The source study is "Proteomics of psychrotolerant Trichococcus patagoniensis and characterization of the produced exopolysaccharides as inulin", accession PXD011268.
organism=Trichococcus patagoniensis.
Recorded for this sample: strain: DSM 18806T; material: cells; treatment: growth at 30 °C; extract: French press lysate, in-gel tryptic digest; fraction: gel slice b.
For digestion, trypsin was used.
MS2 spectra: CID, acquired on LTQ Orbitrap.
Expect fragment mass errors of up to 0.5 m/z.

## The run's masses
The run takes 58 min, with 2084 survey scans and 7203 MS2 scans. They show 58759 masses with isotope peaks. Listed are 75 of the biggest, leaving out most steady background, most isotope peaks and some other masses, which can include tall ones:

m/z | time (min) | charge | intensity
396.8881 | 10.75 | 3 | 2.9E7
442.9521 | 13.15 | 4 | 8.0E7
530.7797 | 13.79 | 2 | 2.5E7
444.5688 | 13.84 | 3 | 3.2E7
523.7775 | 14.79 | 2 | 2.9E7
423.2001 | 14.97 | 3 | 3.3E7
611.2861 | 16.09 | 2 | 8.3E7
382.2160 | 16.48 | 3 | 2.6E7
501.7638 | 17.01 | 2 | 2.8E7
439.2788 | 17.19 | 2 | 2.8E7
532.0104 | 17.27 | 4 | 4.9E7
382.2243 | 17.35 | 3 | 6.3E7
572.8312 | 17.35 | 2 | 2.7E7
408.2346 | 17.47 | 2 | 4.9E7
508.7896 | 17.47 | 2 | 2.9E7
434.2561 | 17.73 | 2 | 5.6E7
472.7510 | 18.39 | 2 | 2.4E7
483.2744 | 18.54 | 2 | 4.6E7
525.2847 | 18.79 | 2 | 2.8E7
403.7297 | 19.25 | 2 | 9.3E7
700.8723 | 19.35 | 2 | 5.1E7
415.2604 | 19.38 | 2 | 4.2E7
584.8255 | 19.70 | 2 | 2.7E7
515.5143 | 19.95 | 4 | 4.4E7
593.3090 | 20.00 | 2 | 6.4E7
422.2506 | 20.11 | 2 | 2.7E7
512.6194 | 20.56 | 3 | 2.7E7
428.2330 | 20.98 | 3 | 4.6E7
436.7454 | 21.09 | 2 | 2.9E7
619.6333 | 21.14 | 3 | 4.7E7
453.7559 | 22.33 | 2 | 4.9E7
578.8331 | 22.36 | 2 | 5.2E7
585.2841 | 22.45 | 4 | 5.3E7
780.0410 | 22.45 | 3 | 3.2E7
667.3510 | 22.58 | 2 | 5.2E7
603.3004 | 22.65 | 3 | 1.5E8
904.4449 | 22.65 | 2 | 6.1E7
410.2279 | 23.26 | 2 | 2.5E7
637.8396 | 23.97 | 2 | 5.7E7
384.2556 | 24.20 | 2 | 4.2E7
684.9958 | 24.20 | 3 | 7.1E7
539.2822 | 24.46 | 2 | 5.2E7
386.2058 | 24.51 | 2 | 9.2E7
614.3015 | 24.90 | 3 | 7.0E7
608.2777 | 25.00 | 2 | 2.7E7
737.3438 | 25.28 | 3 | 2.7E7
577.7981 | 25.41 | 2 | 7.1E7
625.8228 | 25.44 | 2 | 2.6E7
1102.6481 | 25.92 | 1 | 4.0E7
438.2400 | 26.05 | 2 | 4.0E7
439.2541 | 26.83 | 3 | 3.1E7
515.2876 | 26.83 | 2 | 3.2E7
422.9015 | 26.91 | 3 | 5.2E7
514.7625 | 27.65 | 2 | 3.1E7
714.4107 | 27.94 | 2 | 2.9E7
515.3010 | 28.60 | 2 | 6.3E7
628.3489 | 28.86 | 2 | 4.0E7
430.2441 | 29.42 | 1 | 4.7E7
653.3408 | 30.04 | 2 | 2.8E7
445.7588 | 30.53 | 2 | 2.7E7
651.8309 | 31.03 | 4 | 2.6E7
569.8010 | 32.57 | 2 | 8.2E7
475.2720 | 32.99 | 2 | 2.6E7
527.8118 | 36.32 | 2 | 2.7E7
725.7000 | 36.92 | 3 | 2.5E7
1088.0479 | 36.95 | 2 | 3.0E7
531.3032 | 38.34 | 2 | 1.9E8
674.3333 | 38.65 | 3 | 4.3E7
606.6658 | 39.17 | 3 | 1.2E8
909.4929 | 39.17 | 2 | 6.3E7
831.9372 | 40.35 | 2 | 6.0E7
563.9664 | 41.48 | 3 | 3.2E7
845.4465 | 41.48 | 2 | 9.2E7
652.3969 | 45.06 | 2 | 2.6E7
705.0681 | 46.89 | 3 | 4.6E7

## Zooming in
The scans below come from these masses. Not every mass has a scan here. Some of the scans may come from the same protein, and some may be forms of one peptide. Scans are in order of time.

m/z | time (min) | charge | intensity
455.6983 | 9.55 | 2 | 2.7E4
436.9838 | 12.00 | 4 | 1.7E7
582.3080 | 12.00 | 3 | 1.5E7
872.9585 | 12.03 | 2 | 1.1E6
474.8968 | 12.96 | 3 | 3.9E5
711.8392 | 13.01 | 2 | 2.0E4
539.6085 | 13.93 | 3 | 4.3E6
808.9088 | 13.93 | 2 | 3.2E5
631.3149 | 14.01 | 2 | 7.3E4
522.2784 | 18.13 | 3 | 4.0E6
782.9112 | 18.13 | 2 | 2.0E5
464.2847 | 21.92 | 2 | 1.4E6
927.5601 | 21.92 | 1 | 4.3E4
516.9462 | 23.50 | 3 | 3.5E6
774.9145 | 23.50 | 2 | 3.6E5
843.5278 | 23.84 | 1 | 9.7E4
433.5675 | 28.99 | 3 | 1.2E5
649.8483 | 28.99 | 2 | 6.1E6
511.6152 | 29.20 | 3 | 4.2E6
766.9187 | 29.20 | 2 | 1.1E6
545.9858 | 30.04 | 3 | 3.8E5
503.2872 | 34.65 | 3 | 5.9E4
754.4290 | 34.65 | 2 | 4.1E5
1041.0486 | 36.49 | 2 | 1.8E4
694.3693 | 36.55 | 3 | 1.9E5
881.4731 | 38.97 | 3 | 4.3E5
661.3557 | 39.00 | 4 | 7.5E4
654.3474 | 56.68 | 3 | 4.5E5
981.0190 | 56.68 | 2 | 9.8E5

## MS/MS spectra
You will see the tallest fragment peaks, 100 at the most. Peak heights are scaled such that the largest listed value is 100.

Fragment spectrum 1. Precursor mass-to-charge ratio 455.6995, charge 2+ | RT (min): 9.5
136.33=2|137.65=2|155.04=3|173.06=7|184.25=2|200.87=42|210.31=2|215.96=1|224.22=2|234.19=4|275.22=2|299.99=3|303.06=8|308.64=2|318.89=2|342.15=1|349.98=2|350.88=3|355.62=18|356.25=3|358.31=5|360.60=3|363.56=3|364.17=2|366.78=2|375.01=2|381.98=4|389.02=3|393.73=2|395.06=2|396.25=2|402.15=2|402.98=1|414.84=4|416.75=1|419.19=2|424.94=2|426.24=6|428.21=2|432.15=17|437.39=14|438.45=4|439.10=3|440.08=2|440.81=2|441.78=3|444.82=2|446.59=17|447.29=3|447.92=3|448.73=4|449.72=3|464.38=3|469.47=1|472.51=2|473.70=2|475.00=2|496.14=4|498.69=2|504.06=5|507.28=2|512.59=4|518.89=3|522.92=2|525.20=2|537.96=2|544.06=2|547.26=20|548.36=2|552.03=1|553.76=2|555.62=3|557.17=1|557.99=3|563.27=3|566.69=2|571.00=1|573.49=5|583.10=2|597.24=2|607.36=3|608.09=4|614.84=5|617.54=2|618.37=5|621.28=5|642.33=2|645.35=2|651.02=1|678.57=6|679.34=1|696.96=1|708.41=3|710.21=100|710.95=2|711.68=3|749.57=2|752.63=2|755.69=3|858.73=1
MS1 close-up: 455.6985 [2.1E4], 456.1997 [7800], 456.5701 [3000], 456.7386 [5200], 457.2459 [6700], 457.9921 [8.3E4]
Candidate: AEYDEAGR (confidence 98%)
Peak labels: a2 173.06; b2 200.87; y3 303.06; y6²⁺ 355.62; y4 432.15; prec-H2O²⁺ 446.59; y5 547.26; y5+i 548.36; b5 608.09; y6 710.21

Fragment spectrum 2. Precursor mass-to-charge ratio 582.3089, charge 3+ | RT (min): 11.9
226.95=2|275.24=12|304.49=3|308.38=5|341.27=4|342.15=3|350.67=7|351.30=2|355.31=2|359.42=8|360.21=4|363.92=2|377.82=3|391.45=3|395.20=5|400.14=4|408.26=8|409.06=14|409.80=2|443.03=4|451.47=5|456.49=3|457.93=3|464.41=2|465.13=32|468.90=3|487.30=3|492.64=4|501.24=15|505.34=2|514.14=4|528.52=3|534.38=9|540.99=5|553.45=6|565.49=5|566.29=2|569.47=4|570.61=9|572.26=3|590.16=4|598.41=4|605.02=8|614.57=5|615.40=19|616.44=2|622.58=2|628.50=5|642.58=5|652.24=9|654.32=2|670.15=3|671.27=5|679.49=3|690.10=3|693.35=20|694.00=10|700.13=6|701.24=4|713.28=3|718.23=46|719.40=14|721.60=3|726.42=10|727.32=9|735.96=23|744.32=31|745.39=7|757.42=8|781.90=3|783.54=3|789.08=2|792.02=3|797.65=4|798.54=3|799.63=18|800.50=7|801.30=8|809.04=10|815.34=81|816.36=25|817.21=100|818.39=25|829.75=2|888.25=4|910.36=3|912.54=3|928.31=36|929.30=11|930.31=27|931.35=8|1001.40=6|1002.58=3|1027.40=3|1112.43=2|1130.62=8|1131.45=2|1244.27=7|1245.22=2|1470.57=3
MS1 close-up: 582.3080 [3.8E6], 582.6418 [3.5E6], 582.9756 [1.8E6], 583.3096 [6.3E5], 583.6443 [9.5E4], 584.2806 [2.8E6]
Candidate: SGSKTEQVIAENPEKK (confidence 99%)
Peak labels: y2 275.24; b7²⁺ 359.42; y7²⁺ 408.26; b8²⁺ 409.06; y8²⁺ 465.13; y4 501.24; y14³⁺ 534.38; b6-H2O 572.26; b6 590.16; y5 615.40; y5+i 616.44; b13²⁺ 671.27; y12²⁺ 693.35; b7 718.23; b7+i 719.40; y6-H2O 726.42; b14²⁺ 735.96; y6 744.32; y6+i 745.39; y13²⁺ 757.42; b15²⁺ 799.63; y14²⁺ 801.30; y7 815.34; y7+i 816.36; b8 817.21; b8+i 818.39; y8 928.31; y8+i 929.30; b9 930.31; b9+i 931.35; b10 1001.40; b10+i 1002.58; y9 1027.40; b11 1130.62; b11+i 1131.45; b14 1470.57

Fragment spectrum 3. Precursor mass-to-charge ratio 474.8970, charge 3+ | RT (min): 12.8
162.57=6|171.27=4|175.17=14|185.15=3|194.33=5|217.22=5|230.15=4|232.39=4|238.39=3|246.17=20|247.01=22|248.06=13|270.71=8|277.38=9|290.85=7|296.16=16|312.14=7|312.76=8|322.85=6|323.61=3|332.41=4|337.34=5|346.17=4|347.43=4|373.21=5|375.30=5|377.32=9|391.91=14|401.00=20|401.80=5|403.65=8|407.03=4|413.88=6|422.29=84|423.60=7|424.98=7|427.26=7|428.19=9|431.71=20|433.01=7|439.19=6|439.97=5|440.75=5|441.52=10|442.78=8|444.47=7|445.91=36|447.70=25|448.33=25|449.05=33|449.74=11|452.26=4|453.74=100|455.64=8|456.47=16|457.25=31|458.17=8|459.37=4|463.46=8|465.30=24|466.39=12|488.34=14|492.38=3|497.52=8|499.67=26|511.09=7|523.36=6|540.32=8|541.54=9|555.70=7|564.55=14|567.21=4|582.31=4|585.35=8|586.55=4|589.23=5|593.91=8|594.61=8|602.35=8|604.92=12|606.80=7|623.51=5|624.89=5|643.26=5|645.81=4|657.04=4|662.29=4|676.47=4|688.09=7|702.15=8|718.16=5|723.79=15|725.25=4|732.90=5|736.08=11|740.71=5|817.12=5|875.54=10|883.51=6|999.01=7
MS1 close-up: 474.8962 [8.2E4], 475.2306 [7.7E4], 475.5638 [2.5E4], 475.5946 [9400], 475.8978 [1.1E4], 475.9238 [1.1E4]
Candidate: GTHETPIM(ox)HIDR (confidence 85%)
Peak labels: y1 175.17; y4²⁺ 270.71; b3 296.16; y6-H2O²⁺ 391.91; y6²⁺ 401.00; y10³⁺ 422.29; y7²⁺ 449.05; y8²⁺ 499.67; y4 540.32; y9²⁺ 564.55; b8 883.51

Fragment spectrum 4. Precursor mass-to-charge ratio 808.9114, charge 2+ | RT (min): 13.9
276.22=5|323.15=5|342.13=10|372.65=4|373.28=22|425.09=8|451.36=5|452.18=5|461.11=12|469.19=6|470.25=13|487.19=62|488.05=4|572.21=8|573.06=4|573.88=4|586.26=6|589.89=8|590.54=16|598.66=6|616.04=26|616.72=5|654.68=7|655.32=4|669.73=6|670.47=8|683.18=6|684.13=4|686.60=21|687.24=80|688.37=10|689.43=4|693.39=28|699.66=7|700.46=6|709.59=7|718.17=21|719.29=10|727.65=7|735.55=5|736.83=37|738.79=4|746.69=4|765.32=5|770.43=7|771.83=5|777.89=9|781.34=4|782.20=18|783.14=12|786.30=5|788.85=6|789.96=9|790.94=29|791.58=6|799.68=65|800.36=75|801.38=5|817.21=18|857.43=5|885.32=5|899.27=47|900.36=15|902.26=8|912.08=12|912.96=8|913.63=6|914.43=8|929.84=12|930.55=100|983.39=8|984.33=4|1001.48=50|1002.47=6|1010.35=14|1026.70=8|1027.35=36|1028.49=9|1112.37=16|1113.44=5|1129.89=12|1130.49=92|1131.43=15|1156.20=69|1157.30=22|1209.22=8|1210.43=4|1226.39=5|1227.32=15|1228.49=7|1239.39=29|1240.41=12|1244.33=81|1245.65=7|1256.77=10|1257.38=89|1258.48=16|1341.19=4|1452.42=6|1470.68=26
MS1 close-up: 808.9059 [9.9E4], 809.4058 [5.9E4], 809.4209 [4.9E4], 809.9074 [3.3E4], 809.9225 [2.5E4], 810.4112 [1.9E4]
Against scan 2, the neutral mass is about 128.10 Da lighter. Recurring here: that scan's b7, b8, b9, b10, b11 and b14. Moved by the same mass: scan 2's y4 to 373.28 (y3 here), y5 to 487.19 (y4 here), y6 to 616.04 (y5 here), y7 to 687.24 (y6 here), y8 to 800.36 (y7 here).
Candidate: SGSKTEQVIAENPEK (confidence 99%)
Peak labels: y2 276.22; b4-H2O 342.13; y3 373.28; b5 461.11; y4-H2O 469.19; y4-NH3 470.25; y4 487.19; y4+i 488.05; b6-H2O 572.21; y5 616.04; y6 687.24; y6+i 688.37; y12²⁺ 693.39; b7 718.17; b7+i 719.29; y13²⁺ 736.83; y14²⁺ 765.32; y7-H2O 782.20; prec-H2O²⁺ 799.68; y7 800.36; y7+i 801.38; b8 817.21; y8 899.27; y8+i 900.36; b9 930.55; b10-H2O 983.39; b10 1001.48; b10+i 1002.47; y9-NH3 1010.35; y9 1027.35; y9+i 1028.49; b11-H2O 1112.37; b11 1130.49; b11+i 1131.43; y10 1156.20; y10+i 1157.30; b12-H2O 1226.39; b12-NH3 1227.32; b12-NH3+i 1228.49; b12 1244.33; y11 1257.38; y11+i 1258.48; b14 1470.68

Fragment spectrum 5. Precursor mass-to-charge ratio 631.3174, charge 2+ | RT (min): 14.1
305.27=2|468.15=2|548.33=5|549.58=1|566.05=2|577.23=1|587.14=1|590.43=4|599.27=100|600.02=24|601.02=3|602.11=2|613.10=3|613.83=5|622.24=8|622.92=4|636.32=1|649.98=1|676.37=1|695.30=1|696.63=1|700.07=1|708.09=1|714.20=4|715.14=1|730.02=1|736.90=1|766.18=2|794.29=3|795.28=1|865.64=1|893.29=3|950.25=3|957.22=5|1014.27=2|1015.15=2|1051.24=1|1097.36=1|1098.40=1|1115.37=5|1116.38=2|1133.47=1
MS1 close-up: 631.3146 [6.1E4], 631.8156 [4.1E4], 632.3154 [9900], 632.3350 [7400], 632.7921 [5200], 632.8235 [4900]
Candidate: IYRDM(ox)VYGTK (confidence 99%)
Peak labels: y3 305.27; y4 468.15; b4 548.33; prec-H2O²⁺ 622.24; y6 714.20; y6+i 715.14; b6 794.29; b6+i 795.28; b7 957.22; b8 1014.27; b8+i 1015.15; b9 1115.37; b9+i 1116.38

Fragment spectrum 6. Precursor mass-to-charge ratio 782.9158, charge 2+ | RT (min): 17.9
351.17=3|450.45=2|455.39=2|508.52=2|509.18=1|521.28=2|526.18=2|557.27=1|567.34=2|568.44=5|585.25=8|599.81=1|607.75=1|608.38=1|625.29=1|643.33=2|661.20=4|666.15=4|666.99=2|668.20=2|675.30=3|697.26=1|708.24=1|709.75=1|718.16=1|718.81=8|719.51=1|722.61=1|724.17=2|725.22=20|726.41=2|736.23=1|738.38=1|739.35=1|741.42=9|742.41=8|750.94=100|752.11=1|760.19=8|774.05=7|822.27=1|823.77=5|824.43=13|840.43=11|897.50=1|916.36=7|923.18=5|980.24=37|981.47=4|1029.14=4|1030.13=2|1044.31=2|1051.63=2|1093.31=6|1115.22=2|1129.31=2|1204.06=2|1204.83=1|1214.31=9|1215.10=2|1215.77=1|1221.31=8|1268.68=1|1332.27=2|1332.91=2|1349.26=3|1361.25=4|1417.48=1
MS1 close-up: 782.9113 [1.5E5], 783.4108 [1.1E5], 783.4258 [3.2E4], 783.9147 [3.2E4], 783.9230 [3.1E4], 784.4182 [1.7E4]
Candidate: SKQQIGVVGM(ox)AVM(ox)GK (confidence 99%)
Peak labels: y3 351.17; b5 585.25; y13²⁺ 675.30; b7-NH3 724.17; y7 725.22; y7+i 726.41; b7 741.42; y8 824.43; b8 840.43; y9 923.18; y10 980.24; b10 1044.31; y11 1093.31; b11 1115.22; b12 1214.31; y12 1221.31; y13 1349.26

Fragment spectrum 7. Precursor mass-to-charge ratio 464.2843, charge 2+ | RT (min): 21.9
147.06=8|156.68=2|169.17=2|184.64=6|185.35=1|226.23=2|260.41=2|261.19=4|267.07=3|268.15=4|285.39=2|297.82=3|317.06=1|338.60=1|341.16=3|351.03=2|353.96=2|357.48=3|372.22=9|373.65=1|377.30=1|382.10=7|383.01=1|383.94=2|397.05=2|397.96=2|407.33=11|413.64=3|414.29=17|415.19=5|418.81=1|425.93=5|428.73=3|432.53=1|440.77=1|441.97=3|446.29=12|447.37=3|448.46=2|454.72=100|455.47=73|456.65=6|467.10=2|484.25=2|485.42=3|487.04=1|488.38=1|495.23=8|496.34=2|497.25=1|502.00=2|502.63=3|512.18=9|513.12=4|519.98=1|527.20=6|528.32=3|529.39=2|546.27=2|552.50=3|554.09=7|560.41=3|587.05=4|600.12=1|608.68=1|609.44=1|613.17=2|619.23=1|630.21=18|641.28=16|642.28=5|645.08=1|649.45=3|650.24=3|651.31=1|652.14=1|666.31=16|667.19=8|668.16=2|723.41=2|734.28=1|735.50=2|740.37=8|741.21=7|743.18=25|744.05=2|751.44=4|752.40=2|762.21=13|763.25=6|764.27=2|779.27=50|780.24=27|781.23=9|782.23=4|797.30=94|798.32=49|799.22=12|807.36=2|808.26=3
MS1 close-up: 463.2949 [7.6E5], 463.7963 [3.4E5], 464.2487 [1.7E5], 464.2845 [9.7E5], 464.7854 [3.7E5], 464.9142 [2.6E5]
Candidate: ALIQQLNK (confidence 99%)
Peak labels: y1 147.06; y6²⁺ 372.22; b5 554.09; y5 630.21; b6-NH3 650.24; b6-NH3+i 651.31; y6 743.18; y6+i 744.05

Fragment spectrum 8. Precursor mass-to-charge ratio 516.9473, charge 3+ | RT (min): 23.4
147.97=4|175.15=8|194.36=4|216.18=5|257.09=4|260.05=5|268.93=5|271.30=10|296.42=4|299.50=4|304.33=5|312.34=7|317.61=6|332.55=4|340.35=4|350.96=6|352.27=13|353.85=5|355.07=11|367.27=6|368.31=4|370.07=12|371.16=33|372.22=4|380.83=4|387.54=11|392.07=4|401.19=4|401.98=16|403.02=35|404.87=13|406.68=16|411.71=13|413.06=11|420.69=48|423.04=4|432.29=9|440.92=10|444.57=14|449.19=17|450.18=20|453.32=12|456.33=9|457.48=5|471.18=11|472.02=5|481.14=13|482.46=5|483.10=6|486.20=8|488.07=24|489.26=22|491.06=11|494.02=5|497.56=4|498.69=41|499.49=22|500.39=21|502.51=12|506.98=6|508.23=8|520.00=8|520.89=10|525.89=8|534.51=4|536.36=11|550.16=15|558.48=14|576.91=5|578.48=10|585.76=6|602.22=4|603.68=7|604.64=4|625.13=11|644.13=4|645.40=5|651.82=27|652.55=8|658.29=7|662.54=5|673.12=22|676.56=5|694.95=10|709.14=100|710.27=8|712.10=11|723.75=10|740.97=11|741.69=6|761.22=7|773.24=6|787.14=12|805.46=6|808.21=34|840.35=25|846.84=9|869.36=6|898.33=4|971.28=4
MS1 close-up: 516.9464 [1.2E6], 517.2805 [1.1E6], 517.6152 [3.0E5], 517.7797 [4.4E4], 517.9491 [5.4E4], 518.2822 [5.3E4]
Compared with scan 6, this peptide measures about 16.00 Da lighter. Shared peaks include scan 6's b8 and y3. Shifted by that mass: scan 6's y7 to 709.14, y8 to 808.21.
Candidate: SKQQIGVVGMAVM(ox)GK (confidence 99%)
Peak labels: y3 350.96; y7²⁺ 355.07; b7²⁺ 371.16; y8²⁺ 404.87; b8-H2O²⁺ 411.71; b8²⁺ 420.69; b9²⁺ 449.19; y4 450.18; b11²⁺ 550.16; b6-NH3 625.13; b13²⁺ 673.12; y7 709.14; y7+i 710.27; y8 808.21; b8 840.35

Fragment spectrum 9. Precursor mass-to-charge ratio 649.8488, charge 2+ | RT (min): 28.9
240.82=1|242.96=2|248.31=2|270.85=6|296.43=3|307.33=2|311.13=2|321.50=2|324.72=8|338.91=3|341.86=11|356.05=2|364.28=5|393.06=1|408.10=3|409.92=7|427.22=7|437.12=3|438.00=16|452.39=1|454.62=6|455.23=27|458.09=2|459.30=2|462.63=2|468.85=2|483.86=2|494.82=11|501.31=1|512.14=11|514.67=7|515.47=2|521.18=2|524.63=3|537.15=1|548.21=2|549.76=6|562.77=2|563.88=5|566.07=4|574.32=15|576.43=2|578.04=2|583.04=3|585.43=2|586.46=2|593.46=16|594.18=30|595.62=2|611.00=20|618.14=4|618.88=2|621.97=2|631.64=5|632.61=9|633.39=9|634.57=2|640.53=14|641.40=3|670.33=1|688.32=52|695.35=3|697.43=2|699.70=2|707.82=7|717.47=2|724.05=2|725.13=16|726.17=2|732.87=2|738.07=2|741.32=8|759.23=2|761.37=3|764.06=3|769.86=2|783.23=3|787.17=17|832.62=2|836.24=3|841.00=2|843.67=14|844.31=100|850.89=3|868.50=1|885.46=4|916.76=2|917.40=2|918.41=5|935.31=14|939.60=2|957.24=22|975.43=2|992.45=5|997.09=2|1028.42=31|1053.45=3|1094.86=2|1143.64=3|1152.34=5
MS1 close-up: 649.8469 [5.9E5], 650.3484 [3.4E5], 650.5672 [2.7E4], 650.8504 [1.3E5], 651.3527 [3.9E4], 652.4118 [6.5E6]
Candidate: GNVALGVNPLGC(cam)K (confidence 99%)
Peak labels: b3 270.85; b4 341.86; a5 427.22; b5-H2O 437.12; b5-NH3 438.00; b5 455.23; b6 512.14; y5 574.32; b7-NH3 594.18; b7 611.00; prec-H2O²⁺ 640.53; y6 688.32; b8 725.13; b8+i 726.17; y7 787.17; y8 844.31; b10-NH3 918.41; b10 935.31; y9 957.24; b11 992.45; y10 1028.42; b12 1152.34

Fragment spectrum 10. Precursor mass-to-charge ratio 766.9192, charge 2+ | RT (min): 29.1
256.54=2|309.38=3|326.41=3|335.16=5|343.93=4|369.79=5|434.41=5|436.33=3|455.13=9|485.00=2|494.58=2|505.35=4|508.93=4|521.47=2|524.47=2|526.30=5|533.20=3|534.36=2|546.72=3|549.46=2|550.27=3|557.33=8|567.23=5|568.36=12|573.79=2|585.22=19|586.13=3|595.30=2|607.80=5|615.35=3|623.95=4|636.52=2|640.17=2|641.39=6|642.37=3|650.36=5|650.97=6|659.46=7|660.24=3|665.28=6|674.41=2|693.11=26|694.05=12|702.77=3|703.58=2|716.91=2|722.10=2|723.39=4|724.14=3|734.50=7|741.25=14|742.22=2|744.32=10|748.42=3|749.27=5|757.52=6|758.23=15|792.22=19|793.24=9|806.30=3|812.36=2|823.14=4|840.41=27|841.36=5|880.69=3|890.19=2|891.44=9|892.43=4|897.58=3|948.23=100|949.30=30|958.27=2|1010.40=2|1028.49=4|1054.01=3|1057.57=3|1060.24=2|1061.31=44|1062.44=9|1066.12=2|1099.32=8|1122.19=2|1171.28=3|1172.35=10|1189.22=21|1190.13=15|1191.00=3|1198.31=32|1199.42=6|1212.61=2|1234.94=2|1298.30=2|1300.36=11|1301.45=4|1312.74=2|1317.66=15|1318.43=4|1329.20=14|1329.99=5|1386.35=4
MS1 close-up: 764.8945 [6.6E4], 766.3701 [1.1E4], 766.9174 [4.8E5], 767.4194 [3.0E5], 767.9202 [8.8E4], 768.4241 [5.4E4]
Against scan 8, this peptide measures about 16.00 Da lighter. Shared peaks include that scan's b8. Shifted by that mass: that scan's y3 to 335.16, y7 to 693.11, y8 to 792.22.
Candidate: SKQQIGVVGMAVMGK (confidence 99%)
Peak labels: y3 335.16; b3 343.93; b4-NH3 455.13; b5-H2O 567.23; b5-NH3 568.36; b5 585.22; b5+i 586.13; y7 693.11; y7+i 694.05; b7 741.25; b7+i 742.22; y8 792.22; y8+i 793.24; b8 840.41; b8+i 841.36; y9 891.44; y9+i 892.43; y10 948.23; y10+i 949.30; b10-H2O 1010.40; b10 1028.49; y11 1061.31; y11+i 1062.44; b11 1099.32; y12-NH3 1172.35; y12 1189.22; y12+i 1190.13; b12 1198.31; b12+i 1199.42; y13-NH3 1300.36; y13-NH3+i 1301.45; y13 1317.66

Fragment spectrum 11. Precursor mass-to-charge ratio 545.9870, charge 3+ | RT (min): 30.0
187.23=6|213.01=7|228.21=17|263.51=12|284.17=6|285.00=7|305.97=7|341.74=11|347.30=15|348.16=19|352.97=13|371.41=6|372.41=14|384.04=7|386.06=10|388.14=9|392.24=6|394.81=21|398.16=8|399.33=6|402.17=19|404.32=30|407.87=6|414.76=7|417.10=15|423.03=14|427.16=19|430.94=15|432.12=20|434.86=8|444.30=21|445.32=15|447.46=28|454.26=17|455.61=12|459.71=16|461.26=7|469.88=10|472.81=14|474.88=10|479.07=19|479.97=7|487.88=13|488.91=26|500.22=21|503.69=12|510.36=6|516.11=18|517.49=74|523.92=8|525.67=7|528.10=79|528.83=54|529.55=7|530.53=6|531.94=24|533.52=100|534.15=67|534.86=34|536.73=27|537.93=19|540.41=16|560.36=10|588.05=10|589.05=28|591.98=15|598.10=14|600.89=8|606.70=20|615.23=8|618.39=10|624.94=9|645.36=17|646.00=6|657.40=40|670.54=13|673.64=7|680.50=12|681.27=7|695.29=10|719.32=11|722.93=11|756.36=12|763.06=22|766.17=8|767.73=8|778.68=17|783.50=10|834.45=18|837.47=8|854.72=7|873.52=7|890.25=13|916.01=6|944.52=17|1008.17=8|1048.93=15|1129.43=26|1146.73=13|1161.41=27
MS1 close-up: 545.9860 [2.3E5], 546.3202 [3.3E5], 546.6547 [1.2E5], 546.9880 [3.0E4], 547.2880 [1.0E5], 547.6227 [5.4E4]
Candidate: KVLIIGASSSYGLATR (confidence 99%)
Peak labels: b2 228.21; b5²⁺ 284.17; y3 347.30; b4 454.26; b10²⁺ 479.07; y5 517.49; b11²⁺ 560.36; b12²⁺ 589.05; y12²⁺ 591.98; b13²⁺ 645.36; y6 680.50

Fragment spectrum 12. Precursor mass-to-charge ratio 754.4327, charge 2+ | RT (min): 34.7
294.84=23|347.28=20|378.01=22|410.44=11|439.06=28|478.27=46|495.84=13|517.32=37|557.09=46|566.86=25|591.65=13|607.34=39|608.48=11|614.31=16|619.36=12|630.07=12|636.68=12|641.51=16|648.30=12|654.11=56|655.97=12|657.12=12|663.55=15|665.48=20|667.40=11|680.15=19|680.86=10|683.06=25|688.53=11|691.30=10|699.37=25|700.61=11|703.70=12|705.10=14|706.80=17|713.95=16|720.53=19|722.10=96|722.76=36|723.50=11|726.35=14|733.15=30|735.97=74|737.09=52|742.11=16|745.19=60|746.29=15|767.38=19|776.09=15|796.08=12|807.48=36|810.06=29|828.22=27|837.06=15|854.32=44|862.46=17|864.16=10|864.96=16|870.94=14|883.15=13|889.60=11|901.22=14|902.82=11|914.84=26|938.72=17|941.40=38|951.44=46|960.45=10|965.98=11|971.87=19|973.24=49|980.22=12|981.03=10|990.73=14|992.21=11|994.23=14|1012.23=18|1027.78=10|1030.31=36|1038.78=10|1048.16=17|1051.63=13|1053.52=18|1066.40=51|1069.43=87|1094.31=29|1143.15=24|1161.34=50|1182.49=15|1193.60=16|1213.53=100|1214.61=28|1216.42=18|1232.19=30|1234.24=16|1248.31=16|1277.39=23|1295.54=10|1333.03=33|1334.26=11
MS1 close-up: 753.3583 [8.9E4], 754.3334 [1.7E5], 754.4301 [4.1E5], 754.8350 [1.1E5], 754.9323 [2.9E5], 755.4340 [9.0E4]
Against scan 11, the neutral mass is about 128.09 Da lighter. The peaks in common include that scan's y3, y5 and y6.
Candidate: VLIIGASSSYGLATR (confidence 99%)
Peak labels: y3 347.28; b4 439.06; b5-H2O 478.27; y5 517.32; y13²⁺ 648.30; b7 654.11; y6 680.15; prec-H2O²⁺ 745.19; y7 767.38; y8 854.32; y9 941.40; y10 1012.23; y11 1069.43; b12 1161.34; y12 1182.49; y13 1295.54

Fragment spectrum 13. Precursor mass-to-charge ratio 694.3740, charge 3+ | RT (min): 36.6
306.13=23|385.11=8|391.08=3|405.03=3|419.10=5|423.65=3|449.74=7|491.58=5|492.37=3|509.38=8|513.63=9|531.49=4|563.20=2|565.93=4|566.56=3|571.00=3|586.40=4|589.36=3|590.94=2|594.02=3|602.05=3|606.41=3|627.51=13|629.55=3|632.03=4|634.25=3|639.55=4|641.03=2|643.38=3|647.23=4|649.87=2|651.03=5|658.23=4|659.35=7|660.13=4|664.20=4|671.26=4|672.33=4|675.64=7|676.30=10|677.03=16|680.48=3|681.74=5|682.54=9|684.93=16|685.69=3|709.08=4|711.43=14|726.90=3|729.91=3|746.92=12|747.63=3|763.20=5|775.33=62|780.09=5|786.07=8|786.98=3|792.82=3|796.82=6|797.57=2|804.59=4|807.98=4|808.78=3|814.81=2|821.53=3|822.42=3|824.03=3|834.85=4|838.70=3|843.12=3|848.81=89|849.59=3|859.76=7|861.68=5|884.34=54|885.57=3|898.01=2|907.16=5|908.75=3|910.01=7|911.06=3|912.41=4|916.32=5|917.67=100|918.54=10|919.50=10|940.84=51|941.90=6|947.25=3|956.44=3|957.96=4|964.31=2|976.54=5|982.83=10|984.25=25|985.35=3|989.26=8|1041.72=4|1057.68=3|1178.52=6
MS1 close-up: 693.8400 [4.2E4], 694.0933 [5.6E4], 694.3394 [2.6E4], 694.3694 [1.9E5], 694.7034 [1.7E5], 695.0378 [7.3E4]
Candidate: ISLAFGAGADTIGVSYEKGPK (confidence 99%)
Peak labels: b4 385.11; b6 589.36; y14²⁺ 711.43; y15²⁺ 746.92; y16²⁺ 775.33; y17²⁺ 848.81; y18²⁺ 884.34; y19²⁺ 940.84

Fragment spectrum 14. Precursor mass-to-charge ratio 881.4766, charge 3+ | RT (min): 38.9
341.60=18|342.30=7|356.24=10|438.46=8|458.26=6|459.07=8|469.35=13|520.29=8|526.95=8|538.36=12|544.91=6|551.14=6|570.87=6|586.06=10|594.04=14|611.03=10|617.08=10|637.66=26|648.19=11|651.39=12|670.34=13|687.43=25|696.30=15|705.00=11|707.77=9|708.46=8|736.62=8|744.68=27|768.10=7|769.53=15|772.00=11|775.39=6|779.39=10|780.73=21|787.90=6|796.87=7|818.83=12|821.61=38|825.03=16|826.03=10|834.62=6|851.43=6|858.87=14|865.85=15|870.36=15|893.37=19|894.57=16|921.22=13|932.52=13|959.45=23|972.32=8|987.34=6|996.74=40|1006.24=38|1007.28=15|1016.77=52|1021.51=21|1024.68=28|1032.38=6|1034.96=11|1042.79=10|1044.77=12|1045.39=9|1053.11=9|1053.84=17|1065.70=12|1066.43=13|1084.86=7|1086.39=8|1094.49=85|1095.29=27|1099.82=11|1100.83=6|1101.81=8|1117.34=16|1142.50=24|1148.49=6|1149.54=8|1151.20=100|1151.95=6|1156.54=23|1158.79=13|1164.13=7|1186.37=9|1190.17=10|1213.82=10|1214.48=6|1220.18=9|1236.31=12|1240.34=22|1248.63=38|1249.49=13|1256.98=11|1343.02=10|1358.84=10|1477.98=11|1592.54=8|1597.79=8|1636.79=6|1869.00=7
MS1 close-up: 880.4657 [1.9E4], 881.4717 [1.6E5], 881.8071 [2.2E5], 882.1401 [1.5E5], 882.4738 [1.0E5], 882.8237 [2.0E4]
Candidate: GNVALGVNPLGC(cam)KQEVLNQIEYVK (confidence 99%)
Peak labels: b4 342.30; y4-H2O 520.29; y4 538.36; y13³⁺ 551.14; y5 651.39; b14²⁺ 705.00; b8-NH3 708.46; y20³⁺ 768.10; b15²⁺ 769.53; y6 779.39; y7 893.37; b18²⁺ 932.52; y16²⁺ 959.45; b19²⁺ 996.74; y8 1006.24; y8+i 1007.28; y17²⁺ 1016.77; b20²⁺ 1053.11; y18²⁺ 1066.43; y19²⁺ 1094.49; y20²⁺ 1151.20; b22-H2O²⁺ 1190.17; y22²⁺ 1236.31; b23²⁺ 1248.63; b16 1636.79

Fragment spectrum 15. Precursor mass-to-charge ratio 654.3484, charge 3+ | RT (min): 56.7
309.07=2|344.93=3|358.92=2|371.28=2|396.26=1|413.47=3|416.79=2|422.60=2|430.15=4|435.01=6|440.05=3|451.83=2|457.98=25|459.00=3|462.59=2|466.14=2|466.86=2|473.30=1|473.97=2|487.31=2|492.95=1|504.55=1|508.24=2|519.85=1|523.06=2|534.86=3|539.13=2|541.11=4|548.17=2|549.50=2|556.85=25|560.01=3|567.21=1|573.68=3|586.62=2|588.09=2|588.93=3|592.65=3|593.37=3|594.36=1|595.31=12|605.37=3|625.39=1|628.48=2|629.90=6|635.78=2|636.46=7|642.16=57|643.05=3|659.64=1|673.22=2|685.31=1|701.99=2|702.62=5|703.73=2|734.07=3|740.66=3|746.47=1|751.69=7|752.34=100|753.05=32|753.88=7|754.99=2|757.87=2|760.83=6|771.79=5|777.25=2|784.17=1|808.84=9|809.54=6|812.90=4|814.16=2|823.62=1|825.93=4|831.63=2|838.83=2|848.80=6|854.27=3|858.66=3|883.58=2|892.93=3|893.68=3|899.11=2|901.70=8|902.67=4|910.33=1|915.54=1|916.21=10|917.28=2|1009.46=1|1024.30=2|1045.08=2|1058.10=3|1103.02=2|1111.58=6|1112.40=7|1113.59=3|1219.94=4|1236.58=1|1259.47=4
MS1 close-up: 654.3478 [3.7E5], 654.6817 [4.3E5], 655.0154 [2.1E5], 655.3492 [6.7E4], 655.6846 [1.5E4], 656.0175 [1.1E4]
Candidate: ASSVIPFFPVYC(cam)IGLYK (confidence 99%)
Peak labels: b4 344.93; b5-H2O 440.05; b5 457.98; b5+i 459.00; y9²⁺ 556.85; y5 593.37; y5+i 594.36; y12²⁺ 752.34; y6 753.05; y6+i 753.88; y13²⁺ 808.84; y15²⁺ 901.70; y7 916.21; y7+i 917.28; y9 1112.40; y9+i 1113.59; y10 1259.47

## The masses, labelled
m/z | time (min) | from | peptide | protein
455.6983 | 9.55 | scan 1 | AEYDEAGR | trans-2-enoyl-CoA reductase (NAD(+)) (A0A2T5IEH6)
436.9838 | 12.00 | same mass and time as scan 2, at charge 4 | SGSKTEQVIAENPEKK | 6-phosphogluconate dehydrogenase, decarboxylating (A0A2T5ILF1)
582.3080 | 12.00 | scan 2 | SGSKTEQVIAENPEKK | 6-phosphogluconate dehydrogenase, decarboxylating (A0A2T5ILF1)
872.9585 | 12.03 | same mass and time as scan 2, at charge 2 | SGSKTEQVIAENPEKK | 6-phosphogluconate dehydrogenase, decarboxylating (A0A2T5ILF1)
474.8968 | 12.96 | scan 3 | GTHETPIM(ox)HIDR | trans-2-enoyl-CoA reductase (NAD(+)) (A0A2T5IEH6)
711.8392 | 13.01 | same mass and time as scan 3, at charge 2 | GTHETPIM(ox)HIDR | trans-2-enoyl-CoA reductase (NAD(+)) (A0A2T5IEH6)
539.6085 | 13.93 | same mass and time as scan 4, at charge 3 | SGSKTEQVIAENPEK | 6-phosphogluconate dehydrogenase, decarboxylating (A0A2T5ILF1)
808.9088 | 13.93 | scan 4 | SGSKTEQVIAENPEK | 6-phosphogluconate dehydrogenase, decarboxylating (A0A2T5ILF1)
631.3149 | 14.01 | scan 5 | IYRDM(ox)VYGTK | trans-2-enoyl-CoA reductase (NAD(+)) (A0A2T5IEH6)
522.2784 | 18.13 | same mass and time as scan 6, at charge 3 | SKQQIGVVGM(ox)AVM(ox)GK | 6-phosphogluconate dehydrogenase, decarboxylating (A0A2T5ILF1)
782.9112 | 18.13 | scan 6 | SKQQIGVVGM(ox)AVM(ox)GK | 6-phosphogluconate dehydrogenase, decarboxylating (A0A2T5ILF1)
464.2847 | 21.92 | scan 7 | ALIQQLNK | trans-2-enoyl-CoA reductase (NAD(+)) (A0A2T5IEH6)
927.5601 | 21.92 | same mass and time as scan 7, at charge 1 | ALIQQLNK | trans-2-enoyl-CoA reductase (NAD(+)) (A0A2T5IEH6)
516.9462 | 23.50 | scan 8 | SKQQIGVVGMAVM(ox)GK | 6-phosphogluconate dehydrogenase, decarboxylating (A0A2T5ILF1)
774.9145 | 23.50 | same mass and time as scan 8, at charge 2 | SKQQIGVVGMAVM(ox)GK | 6-phosphogluconate dehydrogenase, decarboxylating (A0A2T5ILF1)
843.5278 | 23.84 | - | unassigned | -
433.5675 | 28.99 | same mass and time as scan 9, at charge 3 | GNVALGVNPLGC(cam)K | trans-2-enoyl-CoA reductase (NAD(+)) (A0A2T5IEH6)
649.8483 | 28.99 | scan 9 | GNVALGVNPLGC(cam)K | trans-2-enoyl-CoA reductase (NAD(+)) (A0A2T5IEH6)
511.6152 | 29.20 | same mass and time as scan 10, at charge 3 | SKQQIGVVGMAVMGK | 6-phosphogluconate dehydrogenase, decarboxylating (A0A2T5ILF1)
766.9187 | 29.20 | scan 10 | SKQQIGVVGMAVMGK | 6-phosphogluconate dehydrogenase, decarboxylating (A0A2T5ILF1)
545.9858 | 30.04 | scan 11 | KVLIIGASSSYGLATR | trans-2-enoyl-CoA reductase (NAD(+)) (A0A2T5IEH6)
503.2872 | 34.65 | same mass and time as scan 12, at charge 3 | VLIIGASSSYGLATR | trans-2-enoyl-CoA reductase (NAD(+)) (A0A2T5IEH6)
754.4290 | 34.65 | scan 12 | VLIIGASSSYGLATR | trans-2-enoyl-CoA reductase (NAD(+)) (A0A2T5IEH6)
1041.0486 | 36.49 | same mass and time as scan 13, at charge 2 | ISLAFGAGADTIGVSYEKGPK | trans-2-enoyl-CoA reductase (NAD(+)) (A0A2T5IEH6)
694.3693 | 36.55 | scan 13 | ISLAFGAGADTIGVSYEKGPK | trans-2-enoyl-CoA reductase (NAD(+)) (A0A2T5IEH6)
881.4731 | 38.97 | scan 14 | GNVALGVNPLGC(cam)KQEVLNQIEYVK | trans-2-enoyl-CoA reductase (NAD(+)) (A0A2T5IEH6)
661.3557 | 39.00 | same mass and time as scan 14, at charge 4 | GNVALGVNPLGC(cam)KQEVLNQIEYVK | trans-2-enoyl-CoA reductase (NAD(+)) (A0A2T5IEH6)
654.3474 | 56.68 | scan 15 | ASSVIPFFPVYC(cam)IGLYK | trans-2-enoyl-CoA reductase (NAD(+)) (A0A2T5IEH6)
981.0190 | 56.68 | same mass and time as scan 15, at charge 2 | ASSVIPFFPVYC(cam)IGLYK | trans-2-enoyl-CoA reductase (NAD(+)) (A0A2T5IEH6)

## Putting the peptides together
- Scans 1, 3, 5, 7, 9, 11, 12, 13, 14 and 15: 10 peptides of trans-2-enoyl-CoA reductase (NAD(+)) (C8U37_11826, A0A2T5IEH6). These scans cover residues 10-33, 43-79, 279-295, 301-330 and 348-355 of its 398 residues.
- Scans 2, 4, 6, 8 and 10: 3 peptides of 6-phosphogluconate dehydrogenase, decarboxylating (C8U37_10721, A0A2T5ILF1). These scans cover residues 2-16 and 35-50 of its 478 residues.